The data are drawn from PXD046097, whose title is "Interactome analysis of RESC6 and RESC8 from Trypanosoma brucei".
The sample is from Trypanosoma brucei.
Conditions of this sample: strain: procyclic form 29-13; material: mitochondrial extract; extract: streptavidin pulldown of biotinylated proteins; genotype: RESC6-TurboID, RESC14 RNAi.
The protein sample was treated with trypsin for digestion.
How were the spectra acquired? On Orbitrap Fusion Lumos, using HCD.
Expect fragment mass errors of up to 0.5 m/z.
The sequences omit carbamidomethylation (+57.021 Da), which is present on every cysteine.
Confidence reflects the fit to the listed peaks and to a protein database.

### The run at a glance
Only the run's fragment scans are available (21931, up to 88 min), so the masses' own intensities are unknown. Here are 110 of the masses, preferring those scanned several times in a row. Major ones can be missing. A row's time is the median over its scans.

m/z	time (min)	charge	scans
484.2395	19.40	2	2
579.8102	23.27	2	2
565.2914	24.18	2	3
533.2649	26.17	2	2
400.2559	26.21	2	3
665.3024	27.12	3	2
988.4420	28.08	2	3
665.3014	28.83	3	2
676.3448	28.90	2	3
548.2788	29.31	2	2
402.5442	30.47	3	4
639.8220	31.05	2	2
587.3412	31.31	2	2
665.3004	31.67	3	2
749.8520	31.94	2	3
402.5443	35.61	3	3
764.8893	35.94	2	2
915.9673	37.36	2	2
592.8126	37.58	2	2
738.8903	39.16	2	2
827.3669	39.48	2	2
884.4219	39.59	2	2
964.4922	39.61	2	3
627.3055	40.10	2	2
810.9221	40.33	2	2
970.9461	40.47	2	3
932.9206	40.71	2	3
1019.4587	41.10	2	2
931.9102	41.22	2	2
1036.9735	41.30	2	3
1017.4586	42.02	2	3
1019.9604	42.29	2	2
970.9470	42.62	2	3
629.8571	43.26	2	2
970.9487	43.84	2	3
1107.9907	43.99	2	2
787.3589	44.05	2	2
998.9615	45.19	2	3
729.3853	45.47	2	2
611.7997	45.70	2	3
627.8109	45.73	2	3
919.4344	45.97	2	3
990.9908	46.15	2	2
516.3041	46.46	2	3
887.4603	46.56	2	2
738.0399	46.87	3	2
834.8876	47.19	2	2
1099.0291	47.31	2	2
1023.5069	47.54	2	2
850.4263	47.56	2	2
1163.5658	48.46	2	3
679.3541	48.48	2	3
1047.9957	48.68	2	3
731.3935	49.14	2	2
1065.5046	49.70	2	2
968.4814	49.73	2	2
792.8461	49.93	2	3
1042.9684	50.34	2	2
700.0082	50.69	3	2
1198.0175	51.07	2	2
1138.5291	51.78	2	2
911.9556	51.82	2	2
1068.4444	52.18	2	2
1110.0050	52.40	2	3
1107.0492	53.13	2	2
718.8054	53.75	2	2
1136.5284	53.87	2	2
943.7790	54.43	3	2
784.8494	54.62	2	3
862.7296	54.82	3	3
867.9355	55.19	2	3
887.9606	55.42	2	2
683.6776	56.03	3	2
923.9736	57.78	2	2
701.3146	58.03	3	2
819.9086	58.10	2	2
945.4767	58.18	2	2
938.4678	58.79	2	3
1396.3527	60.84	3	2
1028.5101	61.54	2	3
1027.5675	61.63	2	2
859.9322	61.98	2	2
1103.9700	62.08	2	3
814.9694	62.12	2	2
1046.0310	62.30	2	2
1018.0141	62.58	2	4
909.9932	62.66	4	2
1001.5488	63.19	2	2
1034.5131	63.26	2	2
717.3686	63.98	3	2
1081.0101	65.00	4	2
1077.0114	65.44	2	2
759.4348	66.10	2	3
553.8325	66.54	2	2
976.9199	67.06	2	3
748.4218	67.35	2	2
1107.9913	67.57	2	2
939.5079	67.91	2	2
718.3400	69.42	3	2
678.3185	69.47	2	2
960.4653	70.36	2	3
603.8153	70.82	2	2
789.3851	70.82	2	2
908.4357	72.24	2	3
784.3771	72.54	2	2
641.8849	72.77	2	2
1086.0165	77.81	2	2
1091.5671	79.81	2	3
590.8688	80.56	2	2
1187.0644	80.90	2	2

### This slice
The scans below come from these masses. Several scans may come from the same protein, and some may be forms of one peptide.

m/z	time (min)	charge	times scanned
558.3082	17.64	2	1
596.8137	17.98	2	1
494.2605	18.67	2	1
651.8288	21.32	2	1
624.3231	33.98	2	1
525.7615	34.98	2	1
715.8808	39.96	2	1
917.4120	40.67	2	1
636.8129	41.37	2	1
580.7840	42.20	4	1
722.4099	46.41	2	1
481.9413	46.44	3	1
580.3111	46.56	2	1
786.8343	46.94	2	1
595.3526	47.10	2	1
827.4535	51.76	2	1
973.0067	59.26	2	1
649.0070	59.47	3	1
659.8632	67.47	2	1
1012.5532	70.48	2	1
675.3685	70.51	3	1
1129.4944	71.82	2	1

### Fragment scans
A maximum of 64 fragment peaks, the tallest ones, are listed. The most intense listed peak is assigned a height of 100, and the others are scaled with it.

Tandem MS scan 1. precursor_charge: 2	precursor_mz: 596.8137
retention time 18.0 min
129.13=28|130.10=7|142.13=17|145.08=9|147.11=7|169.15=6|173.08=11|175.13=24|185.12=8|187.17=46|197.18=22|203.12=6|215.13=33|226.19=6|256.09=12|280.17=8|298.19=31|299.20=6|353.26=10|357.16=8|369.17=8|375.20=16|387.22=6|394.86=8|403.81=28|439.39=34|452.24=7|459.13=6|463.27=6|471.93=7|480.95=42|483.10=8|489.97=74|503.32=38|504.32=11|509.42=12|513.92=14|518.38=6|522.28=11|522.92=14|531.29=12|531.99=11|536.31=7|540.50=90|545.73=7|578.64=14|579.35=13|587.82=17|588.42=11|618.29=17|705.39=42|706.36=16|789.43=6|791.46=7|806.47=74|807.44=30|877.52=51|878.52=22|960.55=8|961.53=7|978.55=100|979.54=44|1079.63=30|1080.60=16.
Annotated peaks: 175.13 = y1 | 187.17 = a2 | 197.18 = b2-H2O | 215.13 = b2 | 298.19 = b3-H2O | 353.26 = y6++ | 357.16 = y3-H2O | 369.17 = b4-H2O | 375.20 = y3 | 387.22 = b4 | 394.86 = y7-H2O++ | 403.81 = y7++ | 439.39 = y8++ | 489.97 = y9++ | 503.32 = y4 | 504.32 = y4 M+1 | 531.29 = y10-H2O++ | 540.50 = y10++ | 587.82 = p-H2O++ | 618.29 = y5 | 705.39 = y6 | 706.36 = y6 M+1 | 789.43 = y7-NH3 | 806.47 = y7 | 807.44 = y7 M+1 | 877.52 = y8 | 878.52 = y8 M+1 | 960.55 = y9-H2O | 978.55 = y9 | 979.54 = y9 M+1 | 1079.63 = y10 | 1080.60 = y10 M+1
Possible peptides:
#1 ITTATSDKAER - 99%
Source protein: Phytoene synthase (Tb11.01.1660, Q383T9)

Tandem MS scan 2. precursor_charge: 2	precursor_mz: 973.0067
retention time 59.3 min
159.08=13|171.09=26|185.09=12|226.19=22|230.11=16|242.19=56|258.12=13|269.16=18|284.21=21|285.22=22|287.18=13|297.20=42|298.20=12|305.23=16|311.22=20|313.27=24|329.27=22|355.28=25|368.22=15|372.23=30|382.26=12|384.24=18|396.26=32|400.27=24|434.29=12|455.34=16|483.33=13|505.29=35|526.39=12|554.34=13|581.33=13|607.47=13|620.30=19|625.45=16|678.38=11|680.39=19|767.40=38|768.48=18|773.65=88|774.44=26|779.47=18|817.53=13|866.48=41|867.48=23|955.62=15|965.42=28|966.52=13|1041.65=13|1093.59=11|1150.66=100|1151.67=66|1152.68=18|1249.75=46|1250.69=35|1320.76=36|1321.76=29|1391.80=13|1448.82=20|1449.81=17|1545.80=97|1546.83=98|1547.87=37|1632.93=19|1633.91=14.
Annotated peaks: 171.09 = b2 | 242.19 = b3 | 285.22 = a4 | 287.18 = y3-H2O | 305.23 = y3 | 313.27 = b4 | 372.23 = a5 | 382.26 = b5-H2O | 400.27 = b5 | 434.29 = y4 | 505.29 = y5 | 526.39 = a7 | 554.34 = b7 | 607.47 = b8-H2O | 620.30 = y6 | 625.45 = b8 or y12++ | 678.38 = b9-H2O | 767.40 = y7 | 768.48 = y7 M+1 | 773.65 = y16++ | 866.48 = y8 | 867.48 = y8 M+1 | 965.42 = y9 | 966.52 = y9 M+1 | 1093.59 = y10 | 1150.66 = y11 | 1151.67 = y11 M+1 | 1249.75 = y12 | 1250.69 = y12 M+1 | 1320.76 = y13 | 1321.76 = y13 M+1 | 1391.80 = y14 | 1448.82 = y15 | 1449.81 = y15 M+1 | 1545.80 = y16 | 1546.83 = y16 M+1 | 1632.93 = y17 | 1633.91 = y17 M+1
Possible peptides:
#1 GLAASPGAAVGQVVFDAESAK - 99%
Source protein: Pyruvate, phosphate dikinase (Tb11.02.4150, Q385E1)

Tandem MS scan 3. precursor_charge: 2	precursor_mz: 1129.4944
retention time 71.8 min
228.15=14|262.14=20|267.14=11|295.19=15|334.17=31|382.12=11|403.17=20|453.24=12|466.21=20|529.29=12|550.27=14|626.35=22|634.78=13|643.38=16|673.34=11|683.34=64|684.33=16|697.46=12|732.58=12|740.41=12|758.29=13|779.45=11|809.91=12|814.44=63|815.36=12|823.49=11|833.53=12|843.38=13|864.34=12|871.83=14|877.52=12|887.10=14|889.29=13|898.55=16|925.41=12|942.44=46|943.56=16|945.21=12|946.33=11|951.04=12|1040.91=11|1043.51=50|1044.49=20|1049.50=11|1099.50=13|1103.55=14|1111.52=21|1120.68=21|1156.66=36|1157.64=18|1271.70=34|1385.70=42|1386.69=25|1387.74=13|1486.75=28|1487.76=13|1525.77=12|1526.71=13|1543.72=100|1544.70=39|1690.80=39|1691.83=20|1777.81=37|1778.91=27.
Annotated peaks: 262.14 = y2 | 334.17 = b3 | 453.24 = a4 | 466.21 = y4 | 550.27 = b5-H2O | 626.35 = y5 | 683.34 = y6 | 684.33 = y6 M+1 | 697.46 = b6-H2O | 814.44 = y7 | 815.36 = y7 M+1 | 925.41 = y8-NH3 | 942.44 = y8 | 943.56 = y8 M+1 | 1043.51 = y9 | 1044.49 = y9 M+1 | 1120.68 = p-H2O++ | 1156.66 = y10 | 1157.64 = y10 M+1 | 1271.70 = y11 | 1385.70 = y12 | 1386.69 = y12 M+1 | 1486.75 = y13 | 1487.76 = y13 M+1 | 1525.77 = y14-H2O | 1526.71 = y14-NH3 | 1543.72 = y14 | 1544.70 = y14 M+1 | 1690.80 = y15 | 1691.83 = y15 M+1 | 1777.81 = y16 | 1778.91 = y16 M+1
Possible peptides:
#1 ADFFSFGTNDLTQMGCGFSR - 99%
Source protein: Pyruvate, phosphate dikinase (Tb11.02.4150, Q385E1)

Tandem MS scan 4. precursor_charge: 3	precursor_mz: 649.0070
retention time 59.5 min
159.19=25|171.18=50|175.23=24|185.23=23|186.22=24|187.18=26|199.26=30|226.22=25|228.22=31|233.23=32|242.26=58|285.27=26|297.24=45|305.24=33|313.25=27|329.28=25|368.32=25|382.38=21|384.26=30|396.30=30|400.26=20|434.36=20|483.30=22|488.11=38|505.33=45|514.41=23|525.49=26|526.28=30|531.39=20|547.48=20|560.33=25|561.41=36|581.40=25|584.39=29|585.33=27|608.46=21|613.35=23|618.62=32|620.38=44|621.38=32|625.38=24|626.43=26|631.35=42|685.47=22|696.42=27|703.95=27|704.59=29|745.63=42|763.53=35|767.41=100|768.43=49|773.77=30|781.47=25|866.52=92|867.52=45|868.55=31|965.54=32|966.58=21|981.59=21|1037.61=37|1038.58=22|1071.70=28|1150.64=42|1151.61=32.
The same neutral mass as scan 2, at another charge and at about the same time. Shared peaks include scan 2's y4, y5, y6, y7, y8, y9, y11 and y16++.
Annotated peaks: 171.18 = b2 | 242.26 = b3 | 285.27 = a4 | 305.24 = y3 | 313.25 = b4 | 384.26 = y7++ | 400.26 = b5 | 434.36 = y4 | 483.30 = y9++ | 505.33 = y5 | 531.39 = b13-H2O++ | 547.48 = y10++ | 620.38 = y6 | 625.38 = b8 or y12++ | 696.42 = b9 or y14++ | 767.41 = y7 | 768.43 = y7 M+1 | 773.77 = y16++ | 866.52 = y8 | 867.52 = y8 M+1 | 965.54 = y9 | 966.58 = y9 M+1 | 1150.64 = y11 | 1151.61 = y11 M+1
Possible peptides:
#1 GLAASPGAAVGQVVFDAESAK - 99%
Source protein: Pyruvate, phosphate dikinase (Tb11.02.4150, Q385E1)

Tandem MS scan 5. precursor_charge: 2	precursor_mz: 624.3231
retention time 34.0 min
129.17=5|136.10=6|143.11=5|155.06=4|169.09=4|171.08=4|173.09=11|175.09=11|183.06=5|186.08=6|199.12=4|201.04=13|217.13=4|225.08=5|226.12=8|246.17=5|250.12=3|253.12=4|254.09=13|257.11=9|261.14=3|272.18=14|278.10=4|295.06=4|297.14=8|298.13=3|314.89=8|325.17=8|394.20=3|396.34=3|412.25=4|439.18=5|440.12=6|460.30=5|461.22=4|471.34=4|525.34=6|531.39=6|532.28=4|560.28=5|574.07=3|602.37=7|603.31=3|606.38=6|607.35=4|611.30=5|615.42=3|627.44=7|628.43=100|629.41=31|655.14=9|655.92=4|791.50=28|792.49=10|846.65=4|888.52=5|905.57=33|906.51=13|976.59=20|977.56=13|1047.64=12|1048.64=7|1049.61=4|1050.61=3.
Annotated peaks: 136.10 = Imm-Y | 173.09 = a2 | 175.09 = y1 | 183.06 = b2-H2O | 201.04 = b2 | 246.17 = y2 | 254.09 = b3-H2O | 272.18 = b3 | 314.89 = y6++ | 325.17 = b4-H2O | 396.34 = y7++ | 439.18 = b5-H2O | 460.30 = y4 | 531.39 = y5 | 602.37 = b6-H2O | 615.42 = p-H2O++ | 628.43 = y6 | 629.41 = y6 M+1 | 791.50 = y7 | 792.49 = y7 M+1 | 888.52 = y8-NH3 | 905.57 = y8 | 906.51 = y8 M+1 | 976.59 = y9 | 977.56 = y9 M+1 | 1047.64 = y10 | 1048.64 = y10 M+1
Possible peptides:
#1 EAAANYPATLAR - 99%
Source protein: Phytoene synthase (Tb11.01.1660, Q383T9)

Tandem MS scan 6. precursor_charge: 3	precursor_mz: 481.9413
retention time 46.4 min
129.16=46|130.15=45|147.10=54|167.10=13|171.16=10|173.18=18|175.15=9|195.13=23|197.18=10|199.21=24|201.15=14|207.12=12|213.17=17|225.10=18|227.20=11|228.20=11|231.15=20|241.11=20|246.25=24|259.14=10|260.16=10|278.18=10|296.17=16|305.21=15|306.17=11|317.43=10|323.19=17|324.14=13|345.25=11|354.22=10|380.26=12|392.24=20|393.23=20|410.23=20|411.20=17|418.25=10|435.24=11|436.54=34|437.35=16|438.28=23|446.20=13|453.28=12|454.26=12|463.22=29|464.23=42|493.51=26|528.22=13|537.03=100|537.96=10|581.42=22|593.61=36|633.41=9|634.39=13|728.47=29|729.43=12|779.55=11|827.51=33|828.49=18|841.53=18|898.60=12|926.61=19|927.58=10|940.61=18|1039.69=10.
Annotated peaks: 129.16 = y1-H2O | 147.10 = y1 | 173.18 = y3++ | 231.15 = a2 | 241.11 = b2-H2O | 246.25 = y2 | 259.14 = b2 | 345.25 = y3 | 354.22 = b3-H2O | 380.26 = y6++ | 436.54 = y7++ | 493.51 = y8++ | 537.03 = y9++ | 593.61 = y10++ | 841.53 = b7
Possible peptides:
#1 EELSLIREEVVK - 99%
Source protein: Pyruvate, phosphate dikinase (Tb11.02.4150, Q385E1)

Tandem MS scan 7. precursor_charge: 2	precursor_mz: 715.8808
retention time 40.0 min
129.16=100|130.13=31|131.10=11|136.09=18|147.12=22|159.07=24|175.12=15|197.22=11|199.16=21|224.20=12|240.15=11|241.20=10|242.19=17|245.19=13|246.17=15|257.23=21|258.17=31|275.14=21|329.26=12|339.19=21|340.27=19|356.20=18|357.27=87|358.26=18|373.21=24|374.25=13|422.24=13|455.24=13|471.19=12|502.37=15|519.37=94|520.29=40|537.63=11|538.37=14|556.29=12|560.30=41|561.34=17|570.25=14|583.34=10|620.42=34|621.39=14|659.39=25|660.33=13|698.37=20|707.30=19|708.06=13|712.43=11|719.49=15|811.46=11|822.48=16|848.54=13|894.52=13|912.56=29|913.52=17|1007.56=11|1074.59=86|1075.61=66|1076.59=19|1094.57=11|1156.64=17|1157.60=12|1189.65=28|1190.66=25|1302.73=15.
Annotated peaks: 129.16 = y1-H2O | 147.12 = y1 | 224.20 = b2-H2O | 242.19 = b2 | 257.23 = y2-H2O | 258.17 = y2-NH3 | 275.14 = y2 | 329.26 = a3 | 339.19 = b3-H2O | 357.27 = b3 | 358.26 = b3 M+1 | 422.24 = y3 | 502.37 = y4-NH3 | 519.37 = y4 | 520.29 = y4 M+1 | 583.34 = b5 | 620.42 = y5 | 621.39 = y5 M+1 | 712.43 = b6 | 719.49 = y6 | 811.46 = b7 | 848.54 = y7 | 894.52 = b8-H2O | 912.56 = b8 | 913.52 = b8 M+1 | 1074.59 = y9 | 1075.61 = y9 M+1 | 1156.64 = b10 | 1157.60 = b10 M+1 | 1189.65 = y10 | 1190.66 = y10 M+1 | 1302.73 = y11
Possible peptides:
#1 KLDPEEVTPFQK - 99%
Source protein: RNA-editing substrate-binding complex 8 protein HEAT repeats domain-containing protein (Tb10.6k15.0160, Q389W5)

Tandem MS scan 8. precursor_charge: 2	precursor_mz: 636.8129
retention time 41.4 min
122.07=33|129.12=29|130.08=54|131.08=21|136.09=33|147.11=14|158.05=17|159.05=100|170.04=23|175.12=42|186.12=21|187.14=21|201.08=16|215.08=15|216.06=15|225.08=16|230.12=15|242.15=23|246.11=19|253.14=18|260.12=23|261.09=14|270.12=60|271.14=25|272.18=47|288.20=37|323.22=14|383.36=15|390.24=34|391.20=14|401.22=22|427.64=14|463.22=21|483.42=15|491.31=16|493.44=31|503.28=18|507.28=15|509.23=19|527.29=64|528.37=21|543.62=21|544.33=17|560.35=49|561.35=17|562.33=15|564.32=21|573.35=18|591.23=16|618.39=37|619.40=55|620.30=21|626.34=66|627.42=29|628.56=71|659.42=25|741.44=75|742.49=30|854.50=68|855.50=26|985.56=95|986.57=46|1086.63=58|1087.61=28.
Annotated peaks: 175.12 = y1 | 260.12 = a2 | 270.12 = b2-H2O | 288.20 = b2 | 390.24 = y3 | 401.22 = b3-H2O | 493.44 = y8++ | 527.29 = y4 | 528.37 = y4 M+1 | 626.34 = y5 | 627.42 = y5 M+1 | 741.44 = y6 | 742.49 = y6 M+1 | 854.50 = y7 | 855.50 = y7 M+1 | 985.56 = y8 | 986.57 = y8 M+1 | 1086.63 = y9 | 1087.61 = y9 M+1
Possible peptides:
#1 WTMLDVHSQR - 99%
Source protein: Phytoene synthase (Tb11.01.1660, Q383T9)

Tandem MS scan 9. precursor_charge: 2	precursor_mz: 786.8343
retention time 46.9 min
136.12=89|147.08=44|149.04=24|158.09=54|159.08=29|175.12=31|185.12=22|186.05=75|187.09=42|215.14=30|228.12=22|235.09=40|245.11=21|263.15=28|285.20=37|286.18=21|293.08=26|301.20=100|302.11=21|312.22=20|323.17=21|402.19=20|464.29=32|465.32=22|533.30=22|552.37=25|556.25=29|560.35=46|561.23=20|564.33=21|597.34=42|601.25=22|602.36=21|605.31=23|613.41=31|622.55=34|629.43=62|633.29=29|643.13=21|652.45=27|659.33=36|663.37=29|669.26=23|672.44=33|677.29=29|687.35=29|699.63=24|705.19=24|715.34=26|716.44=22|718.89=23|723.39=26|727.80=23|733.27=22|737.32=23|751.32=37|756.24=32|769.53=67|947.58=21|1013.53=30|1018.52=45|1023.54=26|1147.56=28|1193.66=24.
Annotated peaks: nothing assigned
Possible peptides: unassigned

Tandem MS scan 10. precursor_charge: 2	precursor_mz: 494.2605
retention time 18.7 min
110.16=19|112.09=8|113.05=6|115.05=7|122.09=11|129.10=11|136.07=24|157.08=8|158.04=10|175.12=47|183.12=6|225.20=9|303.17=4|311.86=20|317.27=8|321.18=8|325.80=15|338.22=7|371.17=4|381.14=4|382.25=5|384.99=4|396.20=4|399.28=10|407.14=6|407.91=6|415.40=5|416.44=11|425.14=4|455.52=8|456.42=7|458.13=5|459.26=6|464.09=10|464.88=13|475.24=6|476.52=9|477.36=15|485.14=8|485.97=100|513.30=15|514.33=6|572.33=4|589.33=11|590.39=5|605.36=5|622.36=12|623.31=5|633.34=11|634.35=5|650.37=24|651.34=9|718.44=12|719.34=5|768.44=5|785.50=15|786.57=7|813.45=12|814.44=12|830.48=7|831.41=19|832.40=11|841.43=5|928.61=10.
Annotated peaks: 110.16 = Imm-H | 129.10 = a1 | 136.07 = Imm-Y | 157.08 = y1-H2O | 158.04 = y1-NH3 | 175.12 = y1 | 321.18 = y2-NH3 | 325.80 = b5++ | 338.22 = y2 | 382.25 = b3-NH3 | 399.28 = b3 | 416.44 = y6++ | 475.24 = y3 | 513.30 = b4 | 514.33 = b4 M+1 | 572.33 = y4-NH3 | 589.33 = y4 | 590.39 = y4 M+1 | 622.36 = a5 | 633.34 = b5-NH3 | 634.35 = b5-NH3 M+1 | 650.37 = b5 | 651.34 = b5 M+1 | 718.44 = y5 | 719.34 = y5 M+1 | 813.45 = b6 | 814.44 = y6-NH3 | 831.41 = y6 | 832.40 = y6 M+1
Possible peptides:
#1 RLENHYR - 99%
Source protein: Pyruvate, phosphate dikinase (Tb11.02.4150, Q385E1)

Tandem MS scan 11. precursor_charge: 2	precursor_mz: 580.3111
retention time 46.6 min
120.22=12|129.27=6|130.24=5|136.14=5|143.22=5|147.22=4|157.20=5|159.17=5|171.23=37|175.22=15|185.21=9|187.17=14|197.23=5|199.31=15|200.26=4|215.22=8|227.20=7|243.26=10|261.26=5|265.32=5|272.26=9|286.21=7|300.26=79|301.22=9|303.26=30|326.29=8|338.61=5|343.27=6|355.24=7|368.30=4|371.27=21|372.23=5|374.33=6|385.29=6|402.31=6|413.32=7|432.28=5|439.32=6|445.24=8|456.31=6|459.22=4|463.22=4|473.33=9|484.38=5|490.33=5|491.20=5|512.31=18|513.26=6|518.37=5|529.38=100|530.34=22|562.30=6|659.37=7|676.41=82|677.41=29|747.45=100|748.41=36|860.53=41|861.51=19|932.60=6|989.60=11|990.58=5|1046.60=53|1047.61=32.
Annotated peaks: 120.22 = Imm-F | 143.22 = a2 | 157.20 = y1-H2O | 171.23 = b2 | 175.22 = y1 | 272.26 = a3 | 286.21 = y2-NH3 | 300.26 = b3 | 303.26 = y2 | 374.33 = y6++ | 385.29 = a4 | 413.32 = b4 | 432.28 = y3 | 484.38 = b5 | 512.31 = y4-NH3 | 513.26 = y4-NH3 M+1 | 529.38 = y4 | 530.34 = y4 M+1 | 659.37 = y5-NH3 | 676.41 = y5 | 677.41 = y5 M+1 | 747.45 = y6 | 748.41 = y6 M+1 | 860.53 = y7 | 861.51 = y7 M+1 | 989.60 = y8 | 990.58 = y8 M+1 | 1046.60 = y9 | 1047.61 = y9 M+1
Possible peptides:
#1 IGELAFPEQR - 99%
Source protein: Phytoene synthase (Tb11.01.1660, Q383T9)

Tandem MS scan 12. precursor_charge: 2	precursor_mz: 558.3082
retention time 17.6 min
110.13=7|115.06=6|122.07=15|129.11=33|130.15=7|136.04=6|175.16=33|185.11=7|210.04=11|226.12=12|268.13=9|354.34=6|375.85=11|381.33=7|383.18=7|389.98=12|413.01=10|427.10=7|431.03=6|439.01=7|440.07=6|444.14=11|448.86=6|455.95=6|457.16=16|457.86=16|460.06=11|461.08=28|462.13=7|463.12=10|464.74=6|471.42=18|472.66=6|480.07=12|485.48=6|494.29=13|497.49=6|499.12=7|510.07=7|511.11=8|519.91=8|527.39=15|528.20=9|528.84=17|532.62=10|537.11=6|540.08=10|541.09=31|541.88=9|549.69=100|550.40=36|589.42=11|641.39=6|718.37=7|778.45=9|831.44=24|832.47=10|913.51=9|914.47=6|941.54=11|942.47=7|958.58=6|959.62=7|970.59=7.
Compared with scan 10, the neutral mass is about 128.10 Da heavier. The peaks in common include scan 10's y1, y4, y5 and y6. Moved by the same mass, divided by the ion's charge: that scan's b3 to 527.39 (b4 here), b4 to 641.39 (b5 here), b5 to 778.45 (b6 here), b5++ to 389.98 (b6++ here), b6 to 941.54 (b7 here).
Annotated peaks: 110.13 = Imm-H | 136.04 = Imm-Y | 175.16 = y1 | 268.13 = b2-NH3 | 381.33 = b3-NH3 | 389.98 = b6++ | 471.42 = b7++ | 494.29 = y7++ | 527.39 = b4 | 549.69 = p-H2O++ | 589.42 = y4 | 641.39 = b5 | 718.37 = y5 | 778.45 = b6 | 831.44 = y6 | 832.47 = y6 M+1 | 913.51 = a7 | 941.54 = b7 | 942.47 = b7 M+1 | 970.59 = y7-NH3
Possible peptides:
#1 KRLENHYR - 99%
Source protein: Pyruvate, phosphate dikinase (Tb11.02.4150, Q385E1)

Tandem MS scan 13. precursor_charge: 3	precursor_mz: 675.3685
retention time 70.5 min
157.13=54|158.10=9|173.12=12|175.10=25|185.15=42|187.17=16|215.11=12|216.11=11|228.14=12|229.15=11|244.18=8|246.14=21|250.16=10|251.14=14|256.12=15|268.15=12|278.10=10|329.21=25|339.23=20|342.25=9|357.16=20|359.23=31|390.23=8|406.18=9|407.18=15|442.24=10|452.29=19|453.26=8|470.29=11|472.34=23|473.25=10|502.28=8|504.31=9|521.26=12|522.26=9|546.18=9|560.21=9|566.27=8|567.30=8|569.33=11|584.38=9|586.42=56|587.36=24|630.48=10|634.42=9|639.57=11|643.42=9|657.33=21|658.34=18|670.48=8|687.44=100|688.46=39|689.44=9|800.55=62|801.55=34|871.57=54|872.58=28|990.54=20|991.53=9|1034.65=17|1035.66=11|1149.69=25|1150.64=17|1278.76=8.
Annotated peaks: 157.13 = a2 or y1-H2O | 175.10 = y1 | 185.15 = b2 | 228.14 = y2-H2O or a3 | 246.14 = y2 | 256.12 = b3 | 329.21 = a4 | 339.23 = b4-H2O | 342.25 = y3-NH3 | 357.16 = b4 | 359.23 = y3 | 452.29 = b5-H2O | 470.29 = b5 | 472.34 = y4 | 473.25 = y4 M+1 | 566.27 = b6-H2O or y10-H2O++ | 569.33 = y5-NH3 | 584.38 = b6 | 586.42 = y5 | 587.36 = y5 M+1 | 630.48 = y11-H2O++ | 639.57 = y11++ | 687.44 = y6 | 688.46 = y6 M+1 | 800.55 = y7 | 801.55 = y7 M+1 | 871.57 = y8 | 872.58 = y8 M+1 | 990.54 = b9 | 991.53 = b9 M+1 | 1034.65 = y9 | 1035.66 = y9 M+1 | 1149.69 = y10 | 1150.64 = y10 M+1
Possible peptides:
#1 ALATINYQDYALTNLLAR - 99%
Source protein: RNA-editing substrate-binding complex 8 protein HEAT repeats domain-containing protein (Tb10.6k15.0160, Q389W5)

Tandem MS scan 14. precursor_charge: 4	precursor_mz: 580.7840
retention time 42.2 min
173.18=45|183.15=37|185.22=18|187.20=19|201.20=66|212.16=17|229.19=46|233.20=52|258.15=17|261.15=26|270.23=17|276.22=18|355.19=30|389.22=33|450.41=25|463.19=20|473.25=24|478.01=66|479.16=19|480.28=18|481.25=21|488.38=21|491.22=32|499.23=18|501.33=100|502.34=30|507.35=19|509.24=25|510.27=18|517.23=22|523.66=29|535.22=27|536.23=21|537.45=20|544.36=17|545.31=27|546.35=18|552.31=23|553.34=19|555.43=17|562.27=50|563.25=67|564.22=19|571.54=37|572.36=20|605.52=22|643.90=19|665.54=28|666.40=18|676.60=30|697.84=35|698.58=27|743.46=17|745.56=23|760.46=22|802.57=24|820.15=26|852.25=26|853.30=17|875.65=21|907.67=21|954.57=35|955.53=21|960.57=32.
Annotated peaks: 201.20 = a2 | 229.19 = b2 | 258.15 = y2-H2O | 276.22 = y2 | 478.01 = y9++ | 501.33 = y5 | 502.34 = y5 M+1 | 676.60 = y12++ | 697.84 = y18+++ | 743.46 = y7 | 802.57 = y14++ | 852.25 = y15++ | 954.57 = y9 | 955.53 = y9 M+1
Possible peptides:
#1 IDPYQVDHLM[Oxidation]HPNLEPGAEK as its M+1 isotope - 95%
Source protein: Pyruvate, phosphate dikinase (Tb11.02.4150, Q385E1)

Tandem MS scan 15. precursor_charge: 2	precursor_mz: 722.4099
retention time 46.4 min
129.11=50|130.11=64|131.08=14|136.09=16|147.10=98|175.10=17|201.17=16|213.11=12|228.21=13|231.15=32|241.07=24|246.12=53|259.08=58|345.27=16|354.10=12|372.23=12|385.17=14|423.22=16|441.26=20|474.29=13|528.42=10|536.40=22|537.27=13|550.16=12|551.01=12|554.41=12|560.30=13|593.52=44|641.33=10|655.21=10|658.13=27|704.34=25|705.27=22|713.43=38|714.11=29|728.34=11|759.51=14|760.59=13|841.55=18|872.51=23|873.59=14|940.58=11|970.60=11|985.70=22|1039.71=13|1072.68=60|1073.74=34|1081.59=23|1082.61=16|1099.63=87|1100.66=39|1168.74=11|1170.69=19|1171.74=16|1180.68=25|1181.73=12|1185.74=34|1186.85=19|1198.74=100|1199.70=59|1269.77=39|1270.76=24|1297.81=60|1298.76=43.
Same neutral mass as scan 6, in a different charge state and at about the same time. The peaks in common include scan 6's b2, b7, y1, y2, y3 and y10++.
Annotated peaks: 129.11 = y1-H2O | 130.11 = y1-NH3 | 147.10 = y1 | 228.21 = y2-H2O | 231.15 = a2 | 241.07 = b2-H2O | 246.12 = y2 | 259.08 = b2 | 345.27 = y3 | 354.10 = b3-H2O | 372.23 = b3 | 441.26 = b4-H2O | 474.29 = y4 | 593.52 = y10++ | 658.13 = y11++ | 713.43 = p-H2O++ | 759.51 = y6 | 841.55 = b7 | 872.51 = y7 | 873.59 = y7 M+1 | 970.60 = b8 | 985.70 = y8 | 1072.68 = y9 | 1073.74 = y9 M+1 | 1081.59 = b9-H2O | 1082.61 = b9-H2O M+1 | 1099.63 = b9 | 1100.66 = b9 M+1 | 1168.74 = y10-NH3 | 1170.69 = a10 | 1180.68 = b10-H2O | 1181.73 = b10-H2O M+1 | 1185.74 = y10 | 1186.85 = y10 M+1 | 1198.74 = b10 | 1199.70 = b10 M+1 | 1297.81 = b11 | 1298.76 = b11 M+1
Possible peptides:
#1 EELSLIREEVVK - 99%
Source protein: Pyruvate, phosphate dikinase (Tb11.02.4150, Q385E1)

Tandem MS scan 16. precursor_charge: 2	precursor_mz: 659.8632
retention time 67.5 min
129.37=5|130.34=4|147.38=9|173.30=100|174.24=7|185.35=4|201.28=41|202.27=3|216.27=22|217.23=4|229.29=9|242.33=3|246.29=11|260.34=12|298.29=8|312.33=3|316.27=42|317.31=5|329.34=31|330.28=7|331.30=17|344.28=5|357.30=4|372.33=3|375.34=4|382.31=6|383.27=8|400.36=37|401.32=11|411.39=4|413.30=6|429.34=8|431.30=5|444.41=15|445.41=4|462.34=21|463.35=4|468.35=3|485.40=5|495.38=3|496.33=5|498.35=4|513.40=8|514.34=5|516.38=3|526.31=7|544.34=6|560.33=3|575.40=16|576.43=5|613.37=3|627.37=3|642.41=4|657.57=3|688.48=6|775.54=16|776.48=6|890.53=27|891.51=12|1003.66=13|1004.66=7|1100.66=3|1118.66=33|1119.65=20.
Annotated peaks: 147.38 = y1 | 173.30 = a2 | 201.28 = b2 | 312.33 = b3-NH3 | 329.34 = b3 | 444.41 = b4 | 463.35 = y3 | 544.34 = y4-H2O | 642.41 = b6 | 1100.66 = y9-H2O | 1118.66 = y9 | 1119.65 = y9 M+1
Possible peptides:
#1 LSKDVVDVCRK - 50%
Source protein: Condensin subunit 1, putative (Tb09.160.3470, Q38F58), if the peptide is right

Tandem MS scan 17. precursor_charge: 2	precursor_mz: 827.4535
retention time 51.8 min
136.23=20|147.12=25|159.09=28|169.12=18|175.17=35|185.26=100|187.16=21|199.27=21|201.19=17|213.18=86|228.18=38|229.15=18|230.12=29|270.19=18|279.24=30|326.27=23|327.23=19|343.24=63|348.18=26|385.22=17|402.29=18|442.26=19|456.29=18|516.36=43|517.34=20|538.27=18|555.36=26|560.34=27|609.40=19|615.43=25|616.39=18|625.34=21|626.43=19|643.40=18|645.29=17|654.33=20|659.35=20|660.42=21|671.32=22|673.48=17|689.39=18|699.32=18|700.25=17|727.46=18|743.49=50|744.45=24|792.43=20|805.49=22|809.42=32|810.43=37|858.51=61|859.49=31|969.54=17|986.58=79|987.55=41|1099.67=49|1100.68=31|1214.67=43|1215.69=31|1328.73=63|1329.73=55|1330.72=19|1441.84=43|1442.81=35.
Annotated peaks: 175.17 = y1 | 185.26 = a2 | 213.18 = b2 | 270.19 = y2-H2O | 326.27 = b3 | 385.22 = y3-NH3 | 402.29 = y3 | 516.36 = y4 | 517.34 = y4 M+1 | 538.27 = b5-NH3 | 555.36 = b5 | 615.43 = y5 | 743.49 = y6 | 744.45 = y6 M+1 | 858.51 = y7 | 859.49 = y7 M+1 | 969.54 = y8-NH3 | 986.58 = y8 | 987.55 = y8 M+1 | 1099.67 = y9 | 1100.68 = y9 M+1 | 1214.67 = y10 | 1215.69 = y10 M+1 | 1328.73 = y11 | 1329.73 = y11 M+1 | 1441.84 = y12 | 1442.81 = y12 M+1
Possible peptides:
#1 VIINDLQDQVNNLR - 99%
Source protein: Uncharacterized protein (Tb03.48K5.740, Q582N9)

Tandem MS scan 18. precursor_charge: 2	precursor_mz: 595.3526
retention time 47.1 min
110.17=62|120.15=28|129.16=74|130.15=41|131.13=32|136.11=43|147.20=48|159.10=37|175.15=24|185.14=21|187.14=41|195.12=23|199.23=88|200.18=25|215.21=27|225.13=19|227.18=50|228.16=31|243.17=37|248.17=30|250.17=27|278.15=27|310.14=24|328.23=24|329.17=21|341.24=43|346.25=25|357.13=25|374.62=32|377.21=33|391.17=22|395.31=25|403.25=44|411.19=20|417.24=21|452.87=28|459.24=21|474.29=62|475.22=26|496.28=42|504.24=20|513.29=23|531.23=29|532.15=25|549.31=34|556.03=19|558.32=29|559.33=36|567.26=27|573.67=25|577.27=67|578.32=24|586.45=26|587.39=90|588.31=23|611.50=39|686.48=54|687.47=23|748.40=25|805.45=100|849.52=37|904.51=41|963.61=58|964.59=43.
Annotated peaks: 129.16 = y1-H2O | 136.11 = Imm-Y | 147.20 = y1 | 199.23 = a2 | 227.18 = b2 | 328.23 = y3-H2O | 341.24 = b3 | 346.25 = y3 | 417.24 = y4 | 474.29 = y5 | 475.22 = y5 M+1 | 504.24 = b4 | 587.39 = y6 | 588.31 = y6 M+1 | 686.48 = y7 | 687.47 = y7 M+1 | 849.52 = y8 | 963.61 = y9 | 964.59 = y9 M+1
Possible peptides:
#1 ILNYVLGAQAK - 99%
Source protein: TLC domain-containing protein (Tb08.30P3.260, Q57V92)

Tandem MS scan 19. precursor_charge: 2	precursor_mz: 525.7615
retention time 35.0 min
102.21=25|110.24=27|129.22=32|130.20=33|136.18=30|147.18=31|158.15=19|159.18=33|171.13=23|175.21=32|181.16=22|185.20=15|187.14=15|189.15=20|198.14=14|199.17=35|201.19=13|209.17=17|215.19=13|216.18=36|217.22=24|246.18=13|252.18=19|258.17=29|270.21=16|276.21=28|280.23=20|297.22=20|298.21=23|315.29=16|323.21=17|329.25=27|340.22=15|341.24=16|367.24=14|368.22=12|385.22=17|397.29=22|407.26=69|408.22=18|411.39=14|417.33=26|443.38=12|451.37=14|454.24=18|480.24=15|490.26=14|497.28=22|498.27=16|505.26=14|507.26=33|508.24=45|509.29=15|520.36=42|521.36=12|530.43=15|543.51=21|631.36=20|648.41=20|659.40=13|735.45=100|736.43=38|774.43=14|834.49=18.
Annotated peaks: 102.21 = a1 | 129.22 = y1-H2O | 147.18 = y1 | 189.15 = a2 | 199.17 = b2-H2O | 258.17 = y2-H2O | 276.21 = y2 | 298.21 = b3-H2O | 385.22 = b4-H2O | 407.26 = y3 | 408.22 = y3 M+1 | 520.36 = y4 | 521.36 = y4 M+1 | 631.36 = y5-NH3 | 648.41 = y5 | 735.45 = y6 | 736.43 = y6 M+1 | 834.49 = y7
Possible peptides:
#1 ESVSQIMEK - 99%
Source protein: Phytoene synthase (Tb11.01.1660, Q383T9)

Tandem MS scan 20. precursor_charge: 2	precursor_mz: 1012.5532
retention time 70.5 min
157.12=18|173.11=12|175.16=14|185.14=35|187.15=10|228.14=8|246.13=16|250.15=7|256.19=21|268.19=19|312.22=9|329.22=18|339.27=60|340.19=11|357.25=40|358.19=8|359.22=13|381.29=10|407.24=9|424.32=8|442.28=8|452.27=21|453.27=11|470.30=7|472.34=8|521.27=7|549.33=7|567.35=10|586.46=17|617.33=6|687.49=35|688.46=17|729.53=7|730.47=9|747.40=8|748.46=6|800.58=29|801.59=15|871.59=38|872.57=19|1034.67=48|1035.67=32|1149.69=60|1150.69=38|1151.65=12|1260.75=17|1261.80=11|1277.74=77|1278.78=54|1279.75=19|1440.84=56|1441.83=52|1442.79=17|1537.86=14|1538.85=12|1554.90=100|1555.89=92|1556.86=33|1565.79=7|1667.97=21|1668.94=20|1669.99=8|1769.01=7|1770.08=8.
Same neutral mass as scan 13, in a different charge state and at about the same time. Shared peaks include that scan's y3, y4, y5, y6, y7, y8, y9 and y10.
Annotated peaks: 157.12 = y1-H2O or a2 | 175.16 = y1 | 185.14 = b2 | 246.13 = y2 | 256.19 = b3 | 329.22 = a4 | 339.27 = b4-H2O | 357.25 = b4 | 358.19 = b4 M+1 | 359.22 = y3 | 442.28 = a5 | 452.27 = b5-H2O | 470.30 = b5 | 472.34 = y4 | 567.35 = b6-NH3 | 586.46 = y5 | 687.49 = y6 | 688.46 = y6 M+1 | 729.53 = b7-H2O | 730.47 = b7-NH3 | 747.40 = b7 | 800.58 = y7 | 801.59 = y7 M+1 | 871.59 = y8 | 872.57 = y8 M+1 | 1034.67 = y9 | 1035.67 = y9 M+1 | 1149.69 = y10 | 1150.69 = y10 M+1 | 1260.75 = y11-NH3 | 1261.80 = y11-NH3 M+1 | 1277.74 = y11 | 1278.78 = y11 M+1 | 1440.84 = y12 | 1441.83 = y12 M+1 | 1537.86 = y13-NH3 | 1538.85 = y13-NH3 M+1 | 1554.90 = y13 | 1555.89 = y13 M+1 | 1667.97 = y14 | 1668.94 = y14 M+1 | 1769.01 = y15 | 1770.08 = y15 M+1
Possible peptides:
#1 ALATINYQDYALTNLLAR - 90%
Source protein: RNA-editing substrate-binding complex 8 protein HEAT repeats domain-containing protein (Tb10.6k15.0160, Q389W5)

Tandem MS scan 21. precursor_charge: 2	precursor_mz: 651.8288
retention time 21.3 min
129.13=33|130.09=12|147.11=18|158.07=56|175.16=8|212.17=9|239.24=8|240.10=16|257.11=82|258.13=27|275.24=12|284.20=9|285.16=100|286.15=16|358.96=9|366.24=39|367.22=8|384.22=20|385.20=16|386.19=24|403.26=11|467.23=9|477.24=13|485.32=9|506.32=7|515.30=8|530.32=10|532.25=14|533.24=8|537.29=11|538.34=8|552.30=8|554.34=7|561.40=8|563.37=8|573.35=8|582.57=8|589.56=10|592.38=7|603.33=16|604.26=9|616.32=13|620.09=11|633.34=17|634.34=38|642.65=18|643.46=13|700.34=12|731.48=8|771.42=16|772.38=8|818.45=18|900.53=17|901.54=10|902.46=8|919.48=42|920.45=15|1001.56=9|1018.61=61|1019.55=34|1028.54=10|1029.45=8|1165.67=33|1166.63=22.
Annotated peaks: 129.13 = y1-H2O | 147.11 = y1 | 257.11 = a2 | 275.24 = y2 | 285.16 = b2 | 366.24 = b3-H2O or y6++ | 384.22 = b3 | 386.19 = y3-NH3 or b7++ | 403.26 = y3 | 467.23 = b4-H2O | 485.32 = b4 | 515.30 = y4-NH3 | 532.25 = y4 | 554.34 = b5-H2O | 603.33 = y5 | 700.34 = b6 | 731.48 = y6 | 771.42 = b7 | 772.38 = b7 M+1 | 818.45 = y7 | 900.53 = b8 | 901.54 = b8 M+1 | 919.48 = y8 | 920.45 = y8 M+1 | 1001.56 = y9-NH3 | 1018.61 = y9 | 1019.55 = y9 M+1 | 1028.54 = b9 | 1165.67 = y10 | 1166.63 = y10 M+1
Possible peptides:
#1 HFVTSQAEQQK - 99%
Source protein: Uncharacterized protein (Tb03.48K5.740, Q582N9)

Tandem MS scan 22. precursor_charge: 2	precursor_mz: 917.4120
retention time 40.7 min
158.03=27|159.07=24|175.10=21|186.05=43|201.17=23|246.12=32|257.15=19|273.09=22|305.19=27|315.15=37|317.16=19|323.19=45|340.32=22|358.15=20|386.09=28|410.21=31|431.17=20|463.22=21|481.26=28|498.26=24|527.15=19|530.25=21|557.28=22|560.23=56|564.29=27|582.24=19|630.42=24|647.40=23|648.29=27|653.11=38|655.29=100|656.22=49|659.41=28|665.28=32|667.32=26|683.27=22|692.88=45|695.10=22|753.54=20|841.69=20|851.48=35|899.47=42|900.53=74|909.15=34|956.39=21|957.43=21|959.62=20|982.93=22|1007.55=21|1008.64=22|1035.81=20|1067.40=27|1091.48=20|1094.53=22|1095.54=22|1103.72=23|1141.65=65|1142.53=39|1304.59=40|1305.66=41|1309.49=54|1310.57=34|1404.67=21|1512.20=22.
Annotated peaks: nothing assigned
Possible peptides: none found

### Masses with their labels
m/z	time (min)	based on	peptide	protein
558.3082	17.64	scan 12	KRLENHYR	Pyruvate, phosphate dikinase (Q385E1)
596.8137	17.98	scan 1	ITTATSDKAER	Phytoene synthase (Q383T9)
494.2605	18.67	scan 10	RLENHYR	Pyruvate, phosphate dikinase (Q385E1)
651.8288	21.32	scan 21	HFVTSQAEQQK	Tb03.48K5.740
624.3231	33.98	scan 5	EAAANYPATLAR	Phytoene synthase (Q383T9)
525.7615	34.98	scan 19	ESVSQIMEK	Phytoene synthase (Q383T9)
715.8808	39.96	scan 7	KLDPEEVTPFQK	RNA-editing substrate-binding complex 8 protein HEAT repeats domain-containing protein (Q389W5)
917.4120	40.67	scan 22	not assigned	-
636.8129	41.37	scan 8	WTMLDVHSQR	Phytoene synthase (Q383T9)
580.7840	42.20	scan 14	IDPYQVDHLM[Oxidation]HPNLEPGAEK as its M+1 isotope	Pyruvate, phosphate dikinase (Q385E1)
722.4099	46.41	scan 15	EELSLIREEVVK	Pyruvate, phosphate dikinase (Q385E1)
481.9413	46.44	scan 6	EELSLIREEVVK	Pyruvate, phosphate dikinase (Q385E1)
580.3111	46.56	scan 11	IGELAFPEQR	Phytoene synthase (Q383T9)
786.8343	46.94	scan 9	not assigned	-
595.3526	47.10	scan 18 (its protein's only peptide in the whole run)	ILNYVLGAQAK	Tb08.30P3.260 (rests on one peptide)
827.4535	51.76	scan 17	VIINDLQDQVNNLR	Tb03.48K5.740
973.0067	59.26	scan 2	GLAASPGAAVGQVVFDAESAK	Pyruvate, phosphate dikinase (Q385E1)
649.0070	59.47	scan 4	GLAASPGAAVGQVVFDAESAK	Pyruvate, phosphate dikinase (Q385E1)
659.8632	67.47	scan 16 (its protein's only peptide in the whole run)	LSKDVVDVCRK (only a guess)	Condensin subunit 1, putative (Q38F58), if the peptide is right (rests on one peptide)
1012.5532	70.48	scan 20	ALATINYQDYALTNLLAR	RNA-editing substrate-binding complex 8 protein HEAT repeats domain-containing protein (Q389W5)
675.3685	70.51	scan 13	ALATINYQDYALTNLLAR	RNA-editing substrate-binding complex 8 protein HEAT repeats domain-containing protein (Q389W5)
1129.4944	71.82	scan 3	ADFFSFGTNDLTQMGCGFSR	Pyruvate, phosphate dikinase (Q385E1)

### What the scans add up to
- Scans 1, 5, 8, 11 and 19: 5 peptides of Phytoene synthase (Tb11.01.1660, Q383T9). These scans cover residues 143-154, 197-207, 236-245, 265-274 and 290-298 of its 553 residues.
- Scans 2, 3, 4, 6, 10, 12, 14 and 15: 6 peptides of Pyruvate, phosphate dikinase (Tb11.02.4150, Q385E1). These scans cover residues 338-345, 396-415, 423-443, 737-748 and 785-804 of its 913 residues.
- Scans 7, 13 and 20: 2 peptides of RNA-editing substrate-binding complex 8 protein HEAT repeats domain-containing protein (Tb10.6k15.0160, Q389W5). These scans cover residues 64-75 and 195-212 of its 574 residues.
- Scans 17 and 21: 2 peptides of Uncharacterized protein (Tb03.48K5.740, Q582N9). These scans cover residues 78-91 and 181-191 of its 1063 residues.